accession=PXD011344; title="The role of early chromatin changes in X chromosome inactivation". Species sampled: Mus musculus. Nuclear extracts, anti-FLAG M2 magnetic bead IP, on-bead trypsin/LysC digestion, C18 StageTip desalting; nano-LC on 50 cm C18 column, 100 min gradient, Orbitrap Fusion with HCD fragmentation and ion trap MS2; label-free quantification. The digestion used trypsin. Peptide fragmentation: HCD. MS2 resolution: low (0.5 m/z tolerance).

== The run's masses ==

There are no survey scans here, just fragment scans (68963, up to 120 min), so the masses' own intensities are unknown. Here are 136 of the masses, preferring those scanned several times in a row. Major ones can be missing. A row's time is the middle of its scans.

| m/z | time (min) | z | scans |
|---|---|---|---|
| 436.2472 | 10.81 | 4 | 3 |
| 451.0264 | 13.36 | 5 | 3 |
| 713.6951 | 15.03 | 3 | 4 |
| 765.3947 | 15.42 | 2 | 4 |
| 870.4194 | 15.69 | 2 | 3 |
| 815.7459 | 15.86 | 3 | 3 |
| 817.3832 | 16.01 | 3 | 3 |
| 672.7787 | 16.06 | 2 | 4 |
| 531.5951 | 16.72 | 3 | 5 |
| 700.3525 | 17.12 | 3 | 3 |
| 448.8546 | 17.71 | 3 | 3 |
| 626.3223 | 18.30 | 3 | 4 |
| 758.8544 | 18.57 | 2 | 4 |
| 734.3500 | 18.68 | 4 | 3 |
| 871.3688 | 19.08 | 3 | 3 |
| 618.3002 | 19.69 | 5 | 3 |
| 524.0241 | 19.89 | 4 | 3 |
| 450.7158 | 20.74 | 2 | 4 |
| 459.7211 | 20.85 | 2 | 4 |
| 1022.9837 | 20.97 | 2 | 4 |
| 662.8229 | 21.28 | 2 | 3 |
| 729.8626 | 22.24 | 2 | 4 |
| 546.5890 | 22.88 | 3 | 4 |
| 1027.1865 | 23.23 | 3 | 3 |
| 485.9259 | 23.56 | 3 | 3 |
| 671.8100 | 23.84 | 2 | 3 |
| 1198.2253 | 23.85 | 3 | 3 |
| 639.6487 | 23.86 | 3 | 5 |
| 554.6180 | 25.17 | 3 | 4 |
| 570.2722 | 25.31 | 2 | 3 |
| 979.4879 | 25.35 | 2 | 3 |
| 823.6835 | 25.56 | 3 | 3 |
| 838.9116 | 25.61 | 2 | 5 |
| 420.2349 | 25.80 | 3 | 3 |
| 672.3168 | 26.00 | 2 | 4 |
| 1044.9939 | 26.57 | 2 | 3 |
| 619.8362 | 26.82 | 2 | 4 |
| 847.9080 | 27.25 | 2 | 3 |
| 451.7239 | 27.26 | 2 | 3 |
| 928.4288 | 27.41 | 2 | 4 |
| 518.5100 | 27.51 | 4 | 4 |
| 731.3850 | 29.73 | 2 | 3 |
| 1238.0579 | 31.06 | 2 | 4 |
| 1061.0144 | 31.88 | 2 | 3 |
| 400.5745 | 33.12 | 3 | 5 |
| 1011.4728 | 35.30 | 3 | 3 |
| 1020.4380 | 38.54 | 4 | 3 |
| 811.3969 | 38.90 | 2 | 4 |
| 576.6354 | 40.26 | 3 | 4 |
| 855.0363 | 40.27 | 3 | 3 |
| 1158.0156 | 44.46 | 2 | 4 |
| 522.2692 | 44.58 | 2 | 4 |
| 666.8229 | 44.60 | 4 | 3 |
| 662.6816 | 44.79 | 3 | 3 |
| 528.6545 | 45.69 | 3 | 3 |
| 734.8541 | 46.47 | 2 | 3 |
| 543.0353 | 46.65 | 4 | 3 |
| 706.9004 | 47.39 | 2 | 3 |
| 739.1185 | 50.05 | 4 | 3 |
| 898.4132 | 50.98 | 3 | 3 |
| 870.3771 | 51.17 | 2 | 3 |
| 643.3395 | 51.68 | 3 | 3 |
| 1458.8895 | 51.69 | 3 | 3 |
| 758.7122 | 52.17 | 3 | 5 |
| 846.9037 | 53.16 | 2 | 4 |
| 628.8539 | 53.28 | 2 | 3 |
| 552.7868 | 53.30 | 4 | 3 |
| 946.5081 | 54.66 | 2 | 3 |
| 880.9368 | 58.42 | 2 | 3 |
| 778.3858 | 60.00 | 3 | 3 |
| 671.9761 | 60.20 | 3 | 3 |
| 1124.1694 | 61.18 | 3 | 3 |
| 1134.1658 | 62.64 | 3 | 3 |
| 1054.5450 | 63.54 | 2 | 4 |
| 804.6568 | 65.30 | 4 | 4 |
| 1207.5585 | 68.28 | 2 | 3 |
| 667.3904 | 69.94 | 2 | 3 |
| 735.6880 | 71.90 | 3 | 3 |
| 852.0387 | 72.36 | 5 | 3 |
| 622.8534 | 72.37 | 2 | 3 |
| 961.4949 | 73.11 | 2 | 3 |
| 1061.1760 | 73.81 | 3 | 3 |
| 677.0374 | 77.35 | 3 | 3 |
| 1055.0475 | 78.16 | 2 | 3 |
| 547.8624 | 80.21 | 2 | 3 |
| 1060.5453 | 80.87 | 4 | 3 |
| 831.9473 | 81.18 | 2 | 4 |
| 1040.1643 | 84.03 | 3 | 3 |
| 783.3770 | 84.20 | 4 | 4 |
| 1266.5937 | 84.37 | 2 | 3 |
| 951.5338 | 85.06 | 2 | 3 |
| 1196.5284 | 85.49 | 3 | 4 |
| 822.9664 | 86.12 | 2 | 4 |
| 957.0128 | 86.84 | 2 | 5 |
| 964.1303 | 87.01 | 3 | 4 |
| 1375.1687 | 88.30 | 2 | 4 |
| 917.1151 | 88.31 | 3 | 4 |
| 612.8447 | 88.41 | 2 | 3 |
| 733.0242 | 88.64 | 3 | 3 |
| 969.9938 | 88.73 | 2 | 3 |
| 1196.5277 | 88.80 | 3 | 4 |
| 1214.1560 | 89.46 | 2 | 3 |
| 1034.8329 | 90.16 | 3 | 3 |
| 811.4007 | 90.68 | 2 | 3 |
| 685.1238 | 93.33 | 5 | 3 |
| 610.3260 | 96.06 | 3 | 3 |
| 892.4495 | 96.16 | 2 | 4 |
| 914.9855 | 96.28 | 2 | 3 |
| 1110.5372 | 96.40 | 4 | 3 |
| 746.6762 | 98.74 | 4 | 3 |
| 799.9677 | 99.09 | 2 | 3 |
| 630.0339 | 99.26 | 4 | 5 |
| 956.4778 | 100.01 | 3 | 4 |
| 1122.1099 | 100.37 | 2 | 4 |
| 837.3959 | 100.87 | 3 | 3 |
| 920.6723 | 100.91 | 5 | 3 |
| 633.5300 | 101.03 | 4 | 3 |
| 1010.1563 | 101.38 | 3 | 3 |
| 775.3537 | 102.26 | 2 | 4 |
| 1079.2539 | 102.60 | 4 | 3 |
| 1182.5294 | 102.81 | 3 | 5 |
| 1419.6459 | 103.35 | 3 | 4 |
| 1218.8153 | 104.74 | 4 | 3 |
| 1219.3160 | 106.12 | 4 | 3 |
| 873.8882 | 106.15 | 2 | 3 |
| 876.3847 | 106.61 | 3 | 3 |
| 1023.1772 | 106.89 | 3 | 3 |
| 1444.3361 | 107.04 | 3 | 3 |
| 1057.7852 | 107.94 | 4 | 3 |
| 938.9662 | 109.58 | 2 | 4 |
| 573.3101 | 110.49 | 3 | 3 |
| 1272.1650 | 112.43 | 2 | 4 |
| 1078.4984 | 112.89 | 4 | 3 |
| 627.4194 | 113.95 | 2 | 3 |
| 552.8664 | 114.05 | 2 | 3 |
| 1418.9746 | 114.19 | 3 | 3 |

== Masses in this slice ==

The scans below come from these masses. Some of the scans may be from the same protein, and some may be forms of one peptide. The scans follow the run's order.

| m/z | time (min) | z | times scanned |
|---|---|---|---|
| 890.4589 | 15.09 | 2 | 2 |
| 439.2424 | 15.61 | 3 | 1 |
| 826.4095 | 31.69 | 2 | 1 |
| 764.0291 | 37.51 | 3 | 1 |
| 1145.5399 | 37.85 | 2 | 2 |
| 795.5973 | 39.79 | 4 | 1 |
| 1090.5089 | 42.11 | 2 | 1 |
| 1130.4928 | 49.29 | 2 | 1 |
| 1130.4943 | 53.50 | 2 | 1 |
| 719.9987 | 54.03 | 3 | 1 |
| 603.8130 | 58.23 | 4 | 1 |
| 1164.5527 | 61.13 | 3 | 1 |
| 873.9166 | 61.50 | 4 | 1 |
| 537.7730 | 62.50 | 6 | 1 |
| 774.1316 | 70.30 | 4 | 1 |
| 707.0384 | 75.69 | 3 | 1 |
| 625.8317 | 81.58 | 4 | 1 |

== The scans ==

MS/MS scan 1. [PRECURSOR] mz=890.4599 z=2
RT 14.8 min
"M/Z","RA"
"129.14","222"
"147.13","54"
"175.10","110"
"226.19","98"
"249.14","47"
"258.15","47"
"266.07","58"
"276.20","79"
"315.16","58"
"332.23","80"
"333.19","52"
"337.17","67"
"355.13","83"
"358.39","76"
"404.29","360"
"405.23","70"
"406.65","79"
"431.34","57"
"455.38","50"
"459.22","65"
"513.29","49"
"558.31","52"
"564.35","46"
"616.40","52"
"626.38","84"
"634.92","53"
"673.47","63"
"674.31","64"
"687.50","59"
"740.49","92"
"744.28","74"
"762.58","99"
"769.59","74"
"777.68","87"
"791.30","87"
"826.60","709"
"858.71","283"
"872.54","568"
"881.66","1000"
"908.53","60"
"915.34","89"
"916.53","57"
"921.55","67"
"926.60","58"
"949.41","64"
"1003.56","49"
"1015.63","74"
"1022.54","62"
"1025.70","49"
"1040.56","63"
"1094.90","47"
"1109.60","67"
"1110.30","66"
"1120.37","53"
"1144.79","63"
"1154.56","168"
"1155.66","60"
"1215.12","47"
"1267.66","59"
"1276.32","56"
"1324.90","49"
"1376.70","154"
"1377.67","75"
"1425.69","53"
Proposed sequence: KPEGTINSVGFMDTRK
Estimated probability: 0.99
Runners-up: none
Fragment assignments:
* 147.13 = y1 +K
* 404.29 = y3 +TR
* 1040.56 = y9
* 1154.56 = y10 +N
* 1267.66 = y11 +I
* 1425.69 = y13 +GT
* 777.68 = y14 2+ +E
* 826.60 = y15 2+ +P
* 226.19 = b2 +KP
* 355.13 = b3 +E
* 513.29 = b5 +GT
* 626.38 = b6 +I
* 740.49 = b7 +N
* 926.60 = b9 +SV
* 1376.70 = b13
* 129.14 = y1-H2O
* 1022.54 = y9-H2O
* 337.17 = b3-H2O
* 908.53 = b9-H2O
* 881.66 = precursor-H2O 2+
* 405.23 = y3 M+1
* 1155.66 = y10 M+1
* 1377.67 = b13 M+1

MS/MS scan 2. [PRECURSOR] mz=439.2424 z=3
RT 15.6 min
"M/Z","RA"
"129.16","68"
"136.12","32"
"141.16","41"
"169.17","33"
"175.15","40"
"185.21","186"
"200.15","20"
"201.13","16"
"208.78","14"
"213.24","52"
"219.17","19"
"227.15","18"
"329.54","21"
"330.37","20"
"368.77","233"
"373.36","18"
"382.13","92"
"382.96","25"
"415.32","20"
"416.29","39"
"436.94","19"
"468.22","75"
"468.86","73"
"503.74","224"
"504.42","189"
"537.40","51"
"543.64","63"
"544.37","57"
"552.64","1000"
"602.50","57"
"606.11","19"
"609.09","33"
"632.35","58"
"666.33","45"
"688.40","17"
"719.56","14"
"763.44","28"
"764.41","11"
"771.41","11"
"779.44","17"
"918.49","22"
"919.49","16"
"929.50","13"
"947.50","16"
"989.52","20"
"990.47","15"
Proposed sequence: VLPAFRESPSGR
Estimated probability: 0.99
Runners-up: none
Fragment assignments:
* 175.15 = y1 +R
* 416.29 = y4 +PSG
* 632.35 = y6 +ES
* 468.22 = y8 2+ +FR
* 503.74 = y9 2+ +A
* 552.64 = y10 2+ +P
* 368.77 = y10 3+
* 609.09 = y11 2+ +L
* 213.24 = b2 +VL
* 918.49 = y8-NH3
* 185.21 = a2
* 919.49 = y8-NH3 M+1

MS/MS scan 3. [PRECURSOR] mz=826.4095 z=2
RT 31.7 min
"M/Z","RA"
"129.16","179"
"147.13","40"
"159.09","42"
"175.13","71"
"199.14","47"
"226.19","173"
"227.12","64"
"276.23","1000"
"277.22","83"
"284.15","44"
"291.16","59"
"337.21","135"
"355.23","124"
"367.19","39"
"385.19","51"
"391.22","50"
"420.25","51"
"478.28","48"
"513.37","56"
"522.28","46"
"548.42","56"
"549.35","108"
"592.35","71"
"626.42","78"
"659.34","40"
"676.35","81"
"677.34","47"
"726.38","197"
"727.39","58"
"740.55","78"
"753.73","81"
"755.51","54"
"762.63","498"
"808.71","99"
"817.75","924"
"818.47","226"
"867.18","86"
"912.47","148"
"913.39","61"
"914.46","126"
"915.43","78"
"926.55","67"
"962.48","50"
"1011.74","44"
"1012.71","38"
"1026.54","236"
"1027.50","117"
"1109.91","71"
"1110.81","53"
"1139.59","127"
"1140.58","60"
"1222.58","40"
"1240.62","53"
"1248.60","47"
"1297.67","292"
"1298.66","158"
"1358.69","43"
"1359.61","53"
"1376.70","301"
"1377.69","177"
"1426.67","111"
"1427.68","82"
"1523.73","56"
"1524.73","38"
Relative to scan 1, this peptide measures about 128.10 Da lighter. Recurring here: scan 1's b2, b3, b5, b6, b7, b9 and b13. Shifted by that mass: that scan's y3 to 276.23 (y2 here), y9 to 912.47 (y8 here), y10 to 1026.54 (y9 here), y11 to 1139.59 (y10 here), y13 to 1297.67 (y12 here).
Proposed sequence: KPEGTINSVGFMDTR
Estimated probability: 0.99
Runners-up: none
Fragment assignments:
* 175.13 = y1 +R
* 276.23 = y2 +T
* 391.22 = y3 +D
* 522.28 = y4 +M
* 726.38 = y6 +GF
* 912.47 = y8 +SV
* 1026.54 = y9 +N
* 1139.59 = y10 +I
* 1240.62 = y11 +T
* 1297.67 = y12 +G
* 1426.67 = y13 +E
* 1523.73 = y14 +P
* 762.63 = y14 2+
* 226.19 = b2 +KP
* 355.23 = b3 +E
* 513.37 = b5 +GT
* 626.42 = b6 +I
* 740.55 = b7 +N
* 926.55 = b9 +SV
* 1376.70 = b13
* 1222.58 = y11-H2O
* 337.21 = b3-H2O
* 1358.69 = b13-H2O
* 1359.61 = b13-NH3
* 817.75 = precursor-H2O 2+
* 727.39 = y6 M+1
* 913.39 = y8 M+1
* 1027.50 = y9 M+1
* 1140.58 = y10 M+1
* 1298.66 = y12 M+1
* 1377.69 = b13 M+1
* 1427.68 = y13 M+1
* 1524.73 = y14 M+1

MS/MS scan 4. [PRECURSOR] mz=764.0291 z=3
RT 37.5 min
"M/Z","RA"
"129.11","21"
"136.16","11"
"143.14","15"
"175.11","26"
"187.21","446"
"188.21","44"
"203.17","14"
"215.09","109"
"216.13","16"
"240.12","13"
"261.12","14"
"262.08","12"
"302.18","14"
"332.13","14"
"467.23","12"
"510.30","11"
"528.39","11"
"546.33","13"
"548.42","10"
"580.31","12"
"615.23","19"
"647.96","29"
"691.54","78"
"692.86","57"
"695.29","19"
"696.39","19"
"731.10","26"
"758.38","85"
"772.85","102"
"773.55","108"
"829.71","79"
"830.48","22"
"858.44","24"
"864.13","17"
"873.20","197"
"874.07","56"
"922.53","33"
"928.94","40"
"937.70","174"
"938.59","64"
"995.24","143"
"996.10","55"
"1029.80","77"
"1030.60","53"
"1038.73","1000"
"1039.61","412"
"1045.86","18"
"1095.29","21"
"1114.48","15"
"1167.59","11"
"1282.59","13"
Proposed sequence: TLSDESIYSSQREHFFTSR
Estimated probability: 0.99
Runners-up: none
Fragment assignments:
* 175.11 = y1 +R
* 647.96 = y10 2+
* 691.54 = y11 2+ +S
* 772.85 = y12 2+ +Y
* 829.71 = y13 2+ +I
* 873.20 = y14 2+ +S
* 937.70 = y15 2+ +E
* 995.24 = y16 2+ +D
* 1038.73 = y17 2+ +S
* 692.86 = y17 3+
* 1095.29 = y18 2+ +L
* 215.09 = b2 +TL
* 187.21 = a2
* 758.38 = precursor-H2O 3+

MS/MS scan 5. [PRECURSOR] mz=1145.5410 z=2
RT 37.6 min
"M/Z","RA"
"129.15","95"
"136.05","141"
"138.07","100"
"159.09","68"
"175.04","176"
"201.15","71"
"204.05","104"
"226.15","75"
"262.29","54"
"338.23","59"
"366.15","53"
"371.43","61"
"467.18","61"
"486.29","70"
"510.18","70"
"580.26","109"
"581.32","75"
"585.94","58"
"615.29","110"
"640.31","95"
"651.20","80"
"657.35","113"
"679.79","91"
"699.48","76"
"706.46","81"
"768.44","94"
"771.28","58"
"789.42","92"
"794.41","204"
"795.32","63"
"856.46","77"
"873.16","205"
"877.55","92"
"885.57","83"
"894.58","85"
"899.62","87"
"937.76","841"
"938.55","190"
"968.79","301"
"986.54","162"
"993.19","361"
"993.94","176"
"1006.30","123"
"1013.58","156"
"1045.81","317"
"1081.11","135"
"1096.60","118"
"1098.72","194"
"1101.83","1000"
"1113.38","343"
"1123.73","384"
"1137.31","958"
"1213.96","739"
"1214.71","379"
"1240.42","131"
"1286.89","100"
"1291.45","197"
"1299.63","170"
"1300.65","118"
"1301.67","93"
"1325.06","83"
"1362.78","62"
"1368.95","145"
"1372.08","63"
Same neutral mass as scan 4, in a different charge state and at about the same time. Recurring here: scan 4's y1, y14 2+ and y15 2+.
Proposed sequence: TLSDESIYSSQREHFFTSR
Estimated probability: 0.90
Runners-up: none
Fragment assignments:
* 175.04 = y1 +R
* 262.29 = y2 +S
* 510.18 = y4 +FT
* 657.35 = y5 +F
* 794.41 = y6 +H
* 873.16 = y14 2+
* 937.76 = y15 2+ +E
* 640.31 = y5-NH3
* 615.29 = b6-H2O
* 136.05 = immonium Y
* 795.32 = y6 M+1

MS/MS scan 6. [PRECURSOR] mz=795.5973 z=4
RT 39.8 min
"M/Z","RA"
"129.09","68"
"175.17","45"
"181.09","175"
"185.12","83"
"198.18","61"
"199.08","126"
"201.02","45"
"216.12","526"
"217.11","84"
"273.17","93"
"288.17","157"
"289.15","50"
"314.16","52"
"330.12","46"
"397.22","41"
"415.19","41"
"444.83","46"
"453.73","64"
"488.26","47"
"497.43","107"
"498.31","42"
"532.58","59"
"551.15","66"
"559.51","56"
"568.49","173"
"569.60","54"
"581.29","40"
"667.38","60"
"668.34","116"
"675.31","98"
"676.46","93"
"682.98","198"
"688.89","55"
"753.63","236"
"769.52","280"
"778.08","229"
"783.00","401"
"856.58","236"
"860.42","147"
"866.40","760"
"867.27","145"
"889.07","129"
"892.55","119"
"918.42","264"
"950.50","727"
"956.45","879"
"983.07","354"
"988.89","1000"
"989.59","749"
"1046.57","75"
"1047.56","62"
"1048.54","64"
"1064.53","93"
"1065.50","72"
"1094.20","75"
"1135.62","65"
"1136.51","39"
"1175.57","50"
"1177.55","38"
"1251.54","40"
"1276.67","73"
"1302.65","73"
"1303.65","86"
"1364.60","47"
Proposed sequence: SQGGSS[Phospho]PLSRENSTFSINDAASHTSTMSSR
Estimated probability: 0.70
Runners-up: SQGGSSPLS[Phospho]RENSTFSINDAASHTSTMSSR - 0.10; SQGGS[Phospho]SPLSRENSTFSINDAASHTSTMSSR - 0.10
The doubt is over which residue is modified.
Fragment assignments (top candidate):
* 175.17 = y1 +R
* 581.29 = y5
* 668.34 = y6 +S
* 769.52 = y7 +T
* 453.73 = y8 2+ +H
* 497.43 = y9 2+ +S
* 1064.53 = y10 +A
* 1135.62 = y11 +A
* 568.49 = y11 2+
* 1364.60 = y13 +ND
* 682.98 = y13 2+
* 783.00 = y15 2+ +SI
* 856.58 = y16 2+ +F
* 950.50 = y18 2+ +ST
* 866.40 = y24 3+
* 988.89 = y28 3+
* 216.12 = b2 +SQ
* 273.17 = b3 +G
* 330.12 = b4 +G
* 1094.20 = b21 2+
* 1046.57 = y10-H2O
* 918.42 = y26-H3PO4 3+
* 198.18 = b2-H2O
* 199.08 = b2-NH3
* 1251.54 = b25-H3PO4 2+
* 956.45 = b18-H2O 2+ or y28-H3PO4 3+
* 1065.50 = y10 M+1
* 1136.51 = y11 M+1

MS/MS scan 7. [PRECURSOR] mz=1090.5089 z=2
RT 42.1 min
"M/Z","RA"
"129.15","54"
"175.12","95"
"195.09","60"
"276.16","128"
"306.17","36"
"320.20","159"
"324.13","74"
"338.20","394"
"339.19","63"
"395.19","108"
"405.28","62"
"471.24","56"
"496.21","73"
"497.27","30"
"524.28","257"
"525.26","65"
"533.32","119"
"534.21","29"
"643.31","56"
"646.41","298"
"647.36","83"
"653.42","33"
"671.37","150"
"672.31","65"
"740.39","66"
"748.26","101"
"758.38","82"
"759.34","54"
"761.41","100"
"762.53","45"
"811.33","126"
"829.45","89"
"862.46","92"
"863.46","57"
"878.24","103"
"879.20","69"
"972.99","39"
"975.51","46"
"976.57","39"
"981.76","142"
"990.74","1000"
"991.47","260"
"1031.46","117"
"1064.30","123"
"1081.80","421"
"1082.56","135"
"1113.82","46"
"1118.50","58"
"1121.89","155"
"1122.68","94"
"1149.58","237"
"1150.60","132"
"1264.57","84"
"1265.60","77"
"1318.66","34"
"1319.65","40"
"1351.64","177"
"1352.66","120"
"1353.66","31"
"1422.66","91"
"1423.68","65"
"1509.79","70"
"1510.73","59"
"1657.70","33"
Proposed sequence: SLHGEFSASDSSLTDIQETR
Estimated probability: 0.99
Runners-up: none
Fragment assignments:
* 175.12 = y1 +R
* 276.16 = y2 +T
* 405.28 = y3 +E
* 533.32 = y4 +Q
* 646.41 = y5 +I
* 761.41 = y6 +D
* 862.46 = y7 +T
* 975.51 = y8 +L
* 1149.58 = y10 +SS
* 1264.57 = y11 +D
* 1351.64 = y12 +S
* 1422.66 = y13 +A
* 1509.79 = y14 +S
* 990.74 = y18 2+
* 338.20 = b3 +SLH
* 395.19 = b4 +G
* 524.28 = b5 +E
* 671.37 = b6 +F
* 758.38 = b7 +S
* 829.45 = b8 +A
* 1031.46 = b10 +SD
* 1118.50 = b11 +S
* 1318.66 = b13 +SL
* 320.20 = b3-H2O
* 653.42 = b6-H2O
* 740.39 = b7-H2O
* 811.33 = b8-H2O
* 496.21 = a5
* 643.31 = a6
* 1081.80 = precursor-H2O 2+
* 525.26 = b5 M+1
* 534.21 = y4 M+1
* 647.36 = y5 M+1
* 672.31 = b6 M+1
* 762.53 = y6 M+1
* 863.46 = y7 M+1
* 1150.60 = y10 M+1
* 1265.60 = y11 M+1
* 1352.66 = y12 M+1
* 1423.68 = y13 M+1
* 1510.73 = y14 M+1

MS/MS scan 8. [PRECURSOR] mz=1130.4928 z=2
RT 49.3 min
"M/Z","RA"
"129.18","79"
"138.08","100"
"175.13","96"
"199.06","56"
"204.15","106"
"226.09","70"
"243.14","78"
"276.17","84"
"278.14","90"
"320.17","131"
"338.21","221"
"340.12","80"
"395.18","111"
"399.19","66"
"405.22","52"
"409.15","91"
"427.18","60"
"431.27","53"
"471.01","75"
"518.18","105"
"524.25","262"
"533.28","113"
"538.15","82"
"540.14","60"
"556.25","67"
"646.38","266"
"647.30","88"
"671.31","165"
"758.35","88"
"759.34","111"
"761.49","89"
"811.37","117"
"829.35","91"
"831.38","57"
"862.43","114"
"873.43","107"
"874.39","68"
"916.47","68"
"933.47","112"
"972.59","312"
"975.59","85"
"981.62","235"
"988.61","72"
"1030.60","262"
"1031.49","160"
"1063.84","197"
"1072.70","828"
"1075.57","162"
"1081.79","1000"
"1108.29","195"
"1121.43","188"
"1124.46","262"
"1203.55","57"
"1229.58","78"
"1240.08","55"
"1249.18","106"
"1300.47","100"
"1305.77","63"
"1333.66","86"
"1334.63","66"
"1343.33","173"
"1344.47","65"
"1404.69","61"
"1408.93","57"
Compared with scan 7, this peptide measures about 79.97 Da heavier. Recurring here: scan 7's y1, y2, y3, y4, y5, y6, y7 and y8. Moved by the same mass, divided by the ion's charge: scan 7's y10 to 1229.58, y18 2+ to 1030.60.
Proposed sequence: SLHGEFSASDSS[Phospho]LTDIQETR
Estimated probability: 0.60
Runners-up: SLHGEFSASDS[Phospho]SLTDIQETR - 0.35
The doubt is over which residue is modified.
Fragment assignments (top candidate):
* 175.13 = y1 +R
* 276.17 = y2 +T
* 405.22 = y3 +E
* 533.28 = y4 +Q
* 646.38 = y5 +I
* 761.49 = y6 +D
* 862.43 = y7 +T
* 975.59 = y8 +L
* 1229.58 = y10 +SS[Phospho]
* 933.47 = y16 2+
* 1030.60 = y18 2+ +HG
* 338.21 = b3 +SLH
* 395.18 = b4 +G
* 524.25 = b5 +E
* 671.31 = b6 +F
* 758.35 = b7 +S
* 829.35 = b8 +A
* 916.47 = b9 +S
* 1031.49 = b10 +D
* 1124.46 = y9-H2O
* 1333.66 = y12-H3PO4
* 1404.69 = y13-H3PO4
* 981.62 = y18-H3PO4 2+
* 320.17 = b3-H2O
* 811.37 = b8-H2O
* 1300.47 = b13-H3PO4
* 1081.79 = precursor-H3PO4 2+
* 1121.43 = precursor-H2O 2+
* 647.30 = y5 M+1
* 1334.63 = y12-H3PO4 M+1

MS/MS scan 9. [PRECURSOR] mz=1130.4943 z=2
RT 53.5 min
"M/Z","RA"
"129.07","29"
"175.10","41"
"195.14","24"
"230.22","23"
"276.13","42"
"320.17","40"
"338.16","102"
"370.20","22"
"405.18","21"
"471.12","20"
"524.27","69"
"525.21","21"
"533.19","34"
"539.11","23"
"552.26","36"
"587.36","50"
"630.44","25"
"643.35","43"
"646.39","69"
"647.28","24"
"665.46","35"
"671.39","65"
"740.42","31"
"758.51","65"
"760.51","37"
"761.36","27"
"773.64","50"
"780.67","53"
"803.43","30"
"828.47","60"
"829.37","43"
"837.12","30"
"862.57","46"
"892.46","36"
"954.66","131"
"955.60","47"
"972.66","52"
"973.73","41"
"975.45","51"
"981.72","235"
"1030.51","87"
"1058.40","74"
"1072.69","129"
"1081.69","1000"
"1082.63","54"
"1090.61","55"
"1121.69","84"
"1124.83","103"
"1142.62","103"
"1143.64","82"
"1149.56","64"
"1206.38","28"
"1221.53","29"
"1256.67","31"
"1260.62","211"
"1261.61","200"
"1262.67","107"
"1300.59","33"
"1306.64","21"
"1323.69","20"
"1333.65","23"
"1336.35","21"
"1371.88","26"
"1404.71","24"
Against scan 7, the neutral mass is about 79.97 Da heavier. Shared peaks include scan 7's y2, y3, y4, y5, y6, y7, y8 and y10. Shifted by that mass, divided by the ion's charge: that scan's y18 2+ to 1030.51.
Proposed sequence: SLHGEFSAS[Phospho]DSSLTDIQETR
Estimated probability: 0.85
Runners-up: SLHGEFSASDSS[Phospho]LTDIQETR - 0.05
The doubt is over which residue is modified.
Fragment assignments (top candidate):
* 175.10 = y1 +R
* 276.13 = y2 +T
* 405.18 = y3 +E
* 533.19 = y4 +Q
* 646.39 = y5 +I
* 761.36 = y6 +D
* 862.57 = y7 +T
* 975.45 = y8 +L
* 1149.56 = y10 +SS
* 1030.51 = y18 2+
* 338.16 = b3 +SLH
* 524.27 = b5 +GE
* 671.39 = b6 +F
* 758.51 = b7 +S
* 829.37 = b8 +A
* 1333.65 = y12-H3PO4
* 1404.71 = y13-H3PO4
* 981.72 = y18-H3PO4 2+
* 320.17 = b3-H2O
* 740.42 = b7-H2O
* 1300.59 = b13-H3PO4
* 643.35 = a6
* 1081.69 = precursor-H3PO4 2+
* 1121.69 = precursor-H2O 2+
* 525.21 = b5 M+1
* 647.28 = y5 M+1

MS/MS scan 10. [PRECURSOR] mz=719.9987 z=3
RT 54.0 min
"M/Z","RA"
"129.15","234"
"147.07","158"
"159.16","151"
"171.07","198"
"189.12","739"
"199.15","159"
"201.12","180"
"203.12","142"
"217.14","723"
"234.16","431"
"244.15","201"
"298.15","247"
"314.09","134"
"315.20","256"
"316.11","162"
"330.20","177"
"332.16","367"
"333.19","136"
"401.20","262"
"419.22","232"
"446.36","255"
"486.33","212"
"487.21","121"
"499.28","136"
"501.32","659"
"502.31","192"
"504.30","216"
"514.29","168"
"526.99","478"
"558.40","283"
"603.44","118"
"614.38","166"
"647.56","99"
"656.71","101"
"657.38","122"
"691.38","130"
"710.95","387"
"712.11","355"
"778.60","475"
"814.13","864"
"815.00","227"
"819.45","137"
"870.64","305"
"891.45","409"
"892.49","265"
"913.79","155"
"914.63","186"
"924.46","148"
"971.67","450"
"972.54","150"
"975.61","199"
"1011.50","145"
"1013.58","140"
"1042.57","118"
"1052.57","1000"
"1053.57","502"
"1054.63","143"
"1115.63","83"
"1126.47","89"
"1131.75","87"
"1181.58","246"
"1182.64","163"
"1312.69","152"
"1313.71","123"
Proposed sequence: SEDSLADQMEPTCHLPAVSK
Estimated probability: 0.99
Runners-up: none
Fragment assignments:
* 147.07 = y1 +K
* 234.16 = y2 +S
* 333.19 = y3 +V
* 501.32 = y5 +PA
* 614.38 = y6 +L
* 1052.57 = y10
* 526.99 = y10 2+
* 1181.58 = y11 +E
* 1312.69 = y12 +M
* 656.71 = y12 2+
* 778.60 = y14 2+ +DQ
* 814.13 = y15 2+ +A
* 870.64 = y16 2+ +L
* 971.67 = y18 2+ +DS
* 217.14 = b2 +SE
* 332.16 = b3 +D
* 419.22 = b4 +S
* 129.15 = y1-H2O
* 315.20 = y3-H2O
* 199.15 = b2-H2O
* 314.09 = b3-H2O
* 401.20 = b4-H2O
* 514.29 = b5-H2O
* 189.12 = a2
* 913.79 = b17 2+ or y17 2+
* 502.31 = y5 M+1
* 1053.57 = y10 M+1
* 1182.64 = y11 M+1
* 1313.71 = y12 M+1

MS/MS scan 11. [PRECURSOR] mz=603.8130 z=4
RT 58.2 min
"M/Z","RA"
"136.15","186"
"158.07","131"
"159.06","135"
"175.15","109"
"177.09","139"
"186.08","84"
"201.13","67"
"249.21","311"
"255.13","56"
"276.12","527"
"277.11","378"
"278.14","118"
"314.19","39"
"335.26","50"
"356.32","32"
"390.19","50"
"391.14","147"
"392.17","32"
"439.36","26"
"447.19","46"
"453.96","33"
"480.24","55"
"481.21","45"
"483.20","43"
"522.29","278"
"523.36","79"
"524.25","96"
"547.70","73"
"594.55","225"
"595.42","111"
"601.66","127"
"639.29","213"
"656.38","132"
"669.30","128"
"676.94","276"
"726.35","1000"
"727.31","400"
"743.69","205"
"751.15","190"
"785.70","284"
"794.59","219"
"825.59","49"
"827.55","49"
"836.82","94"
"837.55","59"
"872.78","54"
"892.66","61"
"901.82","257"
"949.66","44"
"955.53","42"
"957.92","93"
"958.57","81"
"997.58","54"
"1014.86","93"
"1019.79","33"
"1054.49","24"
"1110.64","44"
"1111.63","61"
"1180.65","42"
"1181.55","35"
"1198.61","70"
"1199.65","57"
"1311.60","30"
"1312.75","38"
Compared with scan 3, this peptide measures about 760.42 Da heavier. The peaks in common include that scan's y1, y2, y3, y4 and y6.
Proposed sequence: YLIGWKKPEGTINSVGFMDTR
Estimated probability: 0.99
Runners-up: none
Fragment assignments:
* 175.15 = y1 +R
* 276.12 = y2 +T
* 391.14 = y3 +D
* 522.29 = y4 +M
* 669.30 = y5 +F
* 335.26 = y5 2+
* 726.35 = y6 +G
* 656.38 = y17 3+
* 390.19 = b3 +YLI
* 447.19 = b4 +G
* 751.15 = b13 2+
* 794.59 = b14 2+ +S
* 158.07 = y1-NH3
* 785.70 = b14-H2O 2+
* 1110.64 = b20-H2O 2+
* 249.21 = a2
* 958.57 = a8
* 136.15 = immonium Y
* 159.06 = immonium W
* 392.17 = y3 M+1
* 523.36 = y4 M+1
* 727.31 = y6 M+1

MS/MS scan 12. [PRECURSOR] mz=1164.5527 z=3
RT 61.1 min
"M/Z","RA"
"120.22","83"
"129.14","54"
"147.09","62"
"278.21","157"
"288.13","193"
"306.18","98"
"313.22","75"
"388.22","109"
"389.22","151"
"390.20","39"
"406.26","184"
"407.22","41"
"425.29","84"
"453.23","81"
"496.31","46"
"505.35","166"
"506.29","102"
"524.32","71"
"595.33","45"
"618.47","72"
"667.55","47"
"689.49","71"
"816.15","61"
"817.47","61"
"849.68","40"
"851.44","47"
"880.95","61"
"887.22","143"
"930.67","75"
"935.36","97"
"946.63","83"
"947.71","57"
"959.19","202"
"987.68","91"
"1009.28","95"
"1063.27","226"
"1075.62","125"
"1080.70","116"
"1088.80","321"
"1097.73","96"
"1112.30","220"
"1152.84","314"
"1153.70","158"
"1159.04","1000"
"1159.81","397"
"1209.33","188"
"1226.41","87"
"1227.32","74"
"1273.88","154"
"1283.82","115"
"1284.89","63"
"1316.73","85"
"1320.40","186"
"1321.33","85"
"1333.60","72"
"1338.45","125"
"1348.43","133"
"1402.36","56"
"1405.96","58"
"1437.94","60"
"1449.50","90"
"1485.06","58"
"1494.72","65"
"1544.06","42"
Proposed sequence: ASFFAASDENHRPLSAASNSDQLEEQALVQMK
Estimated probability: 0.99
Runners-up: none
Fragment assignments:
* 147.09 = y1 +K
* 278.21 = y2 +M
* 406.26 = y3 +Q
* 505.35 = y4 +V
* 618.47 = y5 +L
* 689.49 = y6 +A
* 817.47 = y7 +Q
* 946.63 = y8 +E
* 1075.62 = y9 +E
* 1316.73 = y11 +QL
* 1283.82 = y23 2+
* 1348.43 = y24 2+ +E
* 1405.96 = y25 2+ +D
* 1449.50 = y26 2+ +S
* 1063.27 = y29 3+ +FAA
* 1112.30 = y30 3+ +F
* 306.18 = b3 +ASF
* 453.23 = b4 +F
* 524.32 = b5 +A
* 595.33 = b6 +A
* 1333.60 = b12
* 667.55 = b12 2+
* 816.15 = b15 2+ +PLS
* 851.44 = b16 2+ +A
* 930.67 = b18 2+ +AS
* 987.68 = b19 2+ +N
* 1088.80 = b21 2+ +SD
* 1152.84 = b22 2+ +Q
* 1209.33 = b23 2+ +L
* 1273.88 = b24 2+ +E
* 1338.45 = b25 2+ +E
* 1402.36 = b26 2+ +Q
* 935.36 = b26 3+
* 1437.94 = b27 2+ +A
* 959.19 = b27 3+
* 1544.06 = b29 2+ +LV
* 129.14 = y1-H2O
* 388.22 = y3-H2O
* 389.22 = y3-NH3
* 288.13 = b3-H2O
* 425.29 = a4
* 496.31 = a5
* 887.22 = b17 2+ or y16-H2O 2+
* 1159.04 = precursor-H2O 3+
* 120.22 = immonium F
* 390.20 = y3-NH3 M+1
* 407.22 = y3 M+1
* 947.71 = y8 M+1

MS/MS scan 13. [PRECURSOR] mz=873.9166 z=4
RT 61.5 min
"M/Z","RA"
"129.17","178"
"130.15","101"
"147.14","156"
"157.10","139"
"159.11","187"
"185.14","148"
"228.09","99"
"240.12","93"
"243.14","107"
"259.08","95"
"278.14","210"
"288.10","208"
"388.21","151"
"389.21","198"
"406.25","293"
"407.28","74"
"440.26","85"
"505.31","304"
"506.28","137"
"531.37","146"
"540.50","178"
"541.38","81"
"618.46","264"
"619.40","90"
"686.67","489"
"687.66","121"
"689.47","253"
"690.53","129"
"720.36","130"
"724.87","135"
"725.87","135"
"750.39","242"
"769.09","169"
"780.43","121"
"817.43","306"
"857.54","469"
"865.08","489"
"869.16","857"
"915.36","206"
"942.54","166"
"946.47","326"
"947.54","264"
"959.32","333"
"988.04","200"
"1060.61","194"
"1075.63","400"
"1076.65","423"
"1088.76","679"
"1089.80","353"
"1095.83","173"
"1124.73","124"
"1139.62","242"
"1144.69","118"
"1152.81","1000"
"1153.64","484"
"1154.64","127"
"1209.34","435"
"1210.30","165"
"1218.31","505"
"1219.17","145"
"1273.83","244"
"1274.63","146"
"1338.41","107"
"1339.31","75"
Proposed sequence: ASFFAASDENHRPLSAASN[Deamidated]SDQLEEQALVQMK
Estimated probability: 0.35
Runners-up: ASFFAASDEN[Deamidated]HRPLSAASNSDQLEEQALVQMK - 0.30; ASFFAASDENHRPLSAASNSDQLEEQALVQMK with an M+1 precursor - 0.10; anything else - 0.25
Fragment assignments (top candidate):
* 147.14 = y1 +K
* 278.14 = y2 +M
* 406.25 = y3 +Q
* 505.31 = y4 +V
* 618.46 = y5 +L
* 689.47 = y6 +A
* 817.43 = y7 +Q
* 946.47 = y8 +E
* 1075.63 = y9 +E
* 159.11 = b2 +AS
* 988.04 = b19 2+
* 1088.76 = b21 2+ +SD
* 1152.81 = b22 2+ +Q
* 769.09 = b22 3+
* 1209.34 = b23 2+ +L
* 959.32 = b27 3+
* 129.17 = y1-H2O
* 388.21 = y3-H2O
* 389.21 = y3-NH3
* 1218.31 = y22-H2O 2+
* 288.10 = b3-H2O
* 407.28 = y3 M+1
* 619.40 = y5 M+1
* 690.53 = y6 M+1

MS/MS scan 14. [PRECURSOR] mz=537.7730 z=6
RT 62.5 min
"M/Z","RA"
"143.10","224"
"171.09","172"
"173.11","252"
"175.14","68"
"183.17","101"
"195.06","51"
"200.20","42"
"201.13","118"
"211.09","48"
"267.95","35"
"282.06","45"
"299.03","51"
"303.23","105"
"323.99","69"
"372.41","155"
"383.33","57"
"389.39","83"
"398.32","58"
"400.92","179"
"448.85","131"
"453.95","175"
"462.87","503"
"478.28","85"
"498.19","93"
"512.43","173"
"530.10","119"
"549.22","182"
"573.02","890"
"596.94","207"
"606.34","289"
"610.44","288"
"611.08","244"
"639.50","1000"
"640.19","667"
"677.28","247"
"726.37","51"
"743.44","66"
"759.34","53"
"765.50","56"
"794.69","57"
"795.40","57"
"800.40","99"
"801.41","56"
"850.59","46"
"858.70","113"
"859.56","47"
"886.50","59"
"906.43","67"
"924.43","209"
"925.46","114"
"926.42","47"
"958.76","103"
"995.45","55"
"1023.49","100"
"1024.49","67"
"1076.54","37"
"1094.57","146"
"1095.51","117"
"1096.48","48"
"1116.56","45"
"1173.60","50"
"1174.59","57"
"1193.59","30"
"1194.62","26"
Proposed sequence: VAPLWHSSSEVLSLADRTLETEGHGMDRK
Estimated probability: 0.99
Runners-up: none
Fragment assignments:
* 303.23 = y2 +RK
* 606.34 = y5 +GMD
* 743.44 = y6 +H
* 372.41 = y6 2+
* 800.40 = y7 +G
* 400.92 = y7 2+
* 858.70 = y15 2+
* 573.02 = y15 3+
* 610.44 = y16 3+ +L
* 958.76 = y17 2+ +S
* 639.50 = y17 3+
* 677.28 = y18 3+ +L
* 171.09 = b2 +VA
* 1094.57 = b10
* 1193.59 = b11 +V
* 726.37 = y6-NH3
* 1076.54 = b10-H2O
* 143.10 = a2
* 1023.49 = b19-NH3 2+ or b19-H2O 2+
* 801.41 = y7 M+1
* 1095.51 = b10 M+1
* 1194.62 = b11 M+1

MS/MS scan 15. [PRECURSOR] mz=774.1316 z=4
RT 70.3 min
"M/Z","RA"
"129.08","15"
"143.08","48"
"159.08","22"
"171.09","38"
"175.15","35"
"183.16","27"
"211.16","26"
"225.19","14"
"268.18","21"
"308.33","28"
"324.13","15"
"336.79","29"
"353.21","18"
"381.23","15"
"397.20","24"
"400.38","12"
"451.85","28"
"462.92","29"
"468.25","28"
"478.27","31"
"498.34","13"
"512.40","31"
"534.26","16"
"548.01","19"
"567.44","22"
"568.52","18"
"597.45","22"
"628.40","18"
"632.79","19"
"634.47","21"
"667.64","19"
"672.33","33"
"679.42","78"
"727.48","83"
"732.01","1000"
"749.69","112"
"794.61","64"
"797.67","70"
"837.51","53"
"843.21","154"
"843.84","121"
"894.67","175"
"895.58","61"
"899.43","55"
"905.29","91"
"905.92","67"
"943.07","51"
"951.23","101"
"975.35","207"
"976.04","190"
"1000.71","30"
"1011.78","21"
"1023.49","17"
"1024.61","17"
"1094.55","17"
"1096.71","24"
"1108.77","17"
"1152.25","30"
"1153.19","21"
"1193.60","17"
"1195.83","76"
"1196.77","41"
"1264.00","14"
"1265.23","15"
Compared with scan 14, the neutral mass is about 128.10 Da lighter. Shared peaks include scan 14's b2. Shifted by that mass, divided by the ion's charge: scan 14's y2 to 175.15 (y1 here), y5 to 478.27 (y4 here), y6 2+ to 308.33 (y5 2+ here), y7 to 672.33 (y6 here), y7 2+ to 336.79 (y6 2+ here).
Proposed sequence: VAPLWHSSSEVLSLADRTLETEGHGMDR
Estimated probability: 0.99
Runners-up: none
Fragment assignments:
* 175.15 = y1 +R
* 211.16 = y3 2+ +MD
* 478.27 = y4 +G
* 308.33 = y5 2+ +H
* 672.33 = y6 +G
* 336.79 = y6 2+
* 451.85 = y8 2+ +TE
* 794.61 = y14 2+
* 894.67 = y16 2+ +SL
* 951.23 = y17 2+ +L
* 634.47 = y17 3+
* 1000.71 = y18 2+ +V
* 1152.25 = y21 2+ +SSE
* 1195.83 = y22 2+ +S
* 843.21 = y23 3+ +H
* 905.29 = y24 3+ +W
* 171.09 = b2 +VA
* 268.18 = b3 +P
* 567.44 = b5 +LW
* 1096.71 = b20 2+
* 143.08 = a2
* 975.35 = y26 3+ or b18 2+
* 159.08 = immonium W

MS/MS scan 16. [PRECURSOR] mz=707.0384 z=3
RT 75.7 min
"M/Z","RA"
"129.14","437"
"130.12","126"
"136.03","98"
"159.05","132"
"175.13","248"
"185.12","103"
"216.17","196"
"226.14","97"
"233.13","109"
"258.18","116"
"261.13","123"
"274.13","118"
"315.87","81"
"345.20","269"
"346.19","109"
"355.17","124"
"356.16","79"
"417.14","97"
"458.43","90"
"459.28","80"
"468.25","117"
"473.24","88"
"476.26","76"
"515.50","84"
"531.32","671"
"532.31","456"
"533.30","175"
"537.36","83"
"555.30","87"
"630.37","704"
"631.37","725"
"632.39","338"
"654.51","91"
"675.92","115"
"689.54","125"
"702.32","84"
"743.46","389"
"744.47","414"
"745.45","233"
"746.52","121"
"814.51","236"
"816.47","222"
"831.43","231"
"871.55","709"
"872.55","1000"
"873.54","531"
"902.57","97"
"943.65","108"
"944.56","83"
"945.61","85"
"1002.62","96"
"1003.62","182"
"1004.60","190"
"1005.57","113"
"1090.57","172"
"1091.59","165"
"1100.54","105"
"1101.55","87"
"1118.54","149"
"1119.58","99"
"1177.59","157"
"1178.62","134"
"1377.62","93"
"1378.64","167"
Proposed sequence: SKPYPGAELSSMGAIVWAVR
Estimated probability: 0.99
Runners-up: none
Fragment assignments:
* 175.13 = y1 +R
* 274.13 = y2 +V
* 345.20 = y3 +A
* 531.32 = y4 +W
* 743.46 = y6 +IV
* 814.51 = y7 +A
* 871.55 = y8 +G
* 1002.62 = y9 +M
* 216.17 = b2 +SK
* 476.26 = b4 +PY
* 555.30 = b5-H2O
* 1100.54 = b11-NH3
* 315.87 = b6 2+ or y5 2+
* 630.37 = y5 or b6
* 943.65 = y18-H2O 2+ or b9
* 136.03 = immonium Y
* 159.05 = immonium W
* 1101.55 = b11-NH3 M+1

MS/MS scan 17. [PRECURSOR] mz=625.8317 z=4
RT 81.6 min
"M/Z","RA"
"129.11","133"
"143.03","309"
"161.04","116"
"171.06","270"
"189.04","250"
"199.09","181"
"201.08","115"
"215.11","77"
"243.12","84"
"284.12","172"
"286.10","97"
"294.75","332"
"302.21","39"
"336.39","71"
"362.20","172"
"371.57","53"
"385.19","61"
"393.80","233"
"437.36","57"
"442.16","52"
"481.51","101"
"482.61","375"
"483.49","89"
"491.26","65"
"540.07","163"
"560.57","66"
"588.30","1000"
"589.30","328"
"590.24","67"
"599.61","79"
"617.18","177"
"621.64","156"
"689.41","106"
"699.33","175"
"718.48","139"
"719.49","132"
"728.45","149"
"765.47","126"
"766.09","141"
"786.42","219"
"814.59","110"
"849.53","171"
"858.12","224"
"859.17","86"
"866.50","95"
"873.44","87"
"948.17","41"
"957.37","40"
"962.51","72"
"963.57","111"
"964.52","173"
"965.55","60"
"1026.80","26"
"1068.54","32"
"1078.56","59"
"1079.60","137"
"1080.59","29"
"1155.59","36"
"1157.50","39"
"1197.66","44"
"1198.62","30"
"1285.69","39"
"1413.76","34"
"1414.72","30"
Proposed sequence: STIEEDLKKLIDLESPTPESQK
Estimated probability: 0.99
Runners-up: none
Fragment assignments:
* 362.20 = y3 +SQK
* 491.26 = y4 +E
* 588.30 = y5 +P
* 294.75 = y5 2+
* 689.41 = y6 +T
* 786.42 = y7 +P
* 393.80 = y7 2+
* 873.44 = y8 +S
* 437.36 = y8 2+
* 189.04 = b2 +ST
* 302.21 = b3 +I
* 1157.50 = b10
* 814.59 = b14 2+
* 858.12 = b15 2+ +S
* 957.37 = b17 2+ +PT
* 129.11 = y1-H2O
* 171.06 = b2-H2O
* 284.12 = b3-H2O
* 948.17 = b17-H2O 2+
* 161.04 = a2
* 621.64 = precursor-H2O 4+
* 589.30 = y5 M+1

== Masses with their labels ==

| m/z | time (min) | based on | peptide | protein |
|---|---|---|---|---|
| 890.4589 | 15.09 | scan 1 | KPEGTINSVGFMDTRK | Sipa1l1 |
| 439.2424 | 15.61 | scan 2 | VLPAFRESPSGR | Sipa1l1 |
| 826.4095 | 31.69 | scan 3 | KPEGTINSVGFMDTR | Sipa1l1 |
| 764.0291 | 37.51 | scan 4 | TLSDESIYSSQREHFFTSR | Sipa1l1 |
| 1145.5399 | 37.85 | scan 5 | TLSDESIYSSQREHFFTSR | Sipa1l1 |
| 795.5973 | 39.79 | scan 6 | SQGGSS[Phospho]PLSRENSTFSINDAASHTSTMSSR (site uncertain) | Sipa1l1 |
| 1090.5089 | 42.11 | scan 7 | SLHGEFSASDSSLTDIQETR | Sipa1l1 |
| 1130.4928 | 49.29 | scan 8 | SLHGEFSASDSS[Phospho]LTDIQETR (site uncertain) | Sipa1l1 |
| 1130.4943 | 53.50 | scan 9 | SLHGEFSAS[Phospho]DSSLTDIQETR (site uncertain) | Sipa1l1 |
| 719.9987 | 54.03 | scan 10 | SEDSLADQMEPTCHLPAVSK | Sipa1l1 |
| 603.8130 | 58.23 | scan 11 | YLIGWKKPEGTINSVGFMDTR | Sipa1l1 |
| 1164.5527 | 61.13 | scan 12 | ASFFAASDENHRPLSAASNSDQLEEQALVQMK | Sipa1l1 |
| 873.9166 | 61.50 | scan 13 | ASFFAASDENHRPLSAASN[Deamidated]SDQLEEQALVQMK (only a guess) | Sipa1l1, if the peptide is right |
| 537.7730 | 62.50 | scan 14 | VAPLWHSSSEVLSLADRTLETEGHGMDRK | Sipa1l1 |
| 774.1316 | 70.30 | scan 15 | VAPLWHSSSEVLSLADRTLETEGHGMDR | Sipa1l1 |
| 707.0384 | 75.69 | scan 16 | SKPYPGAELSSMGAIVWAVR | Sipa1l1 |
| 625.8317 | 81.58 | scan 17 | STIEEDLKKLIDLESPTPESQK | Sipa1l1 |

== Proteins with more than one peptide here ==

- Scans 1, 2, 3, 4, 5, 6, 7, 8, 9, 10, 11, 12, 14, 15, 16 and 17: 13 peptides of Signal-induced proliferation-associated 1-like protein 1 (Sipa1l1, Q8C0T5). These scans cover residues 845-864, 1207-1238, 1338-1366, 1379-1408, 1462-1483, 1514-1535, 1562-1580, 1618-1637 and 1673-1704 of its 1782 residues. Scan 13 may belong here too.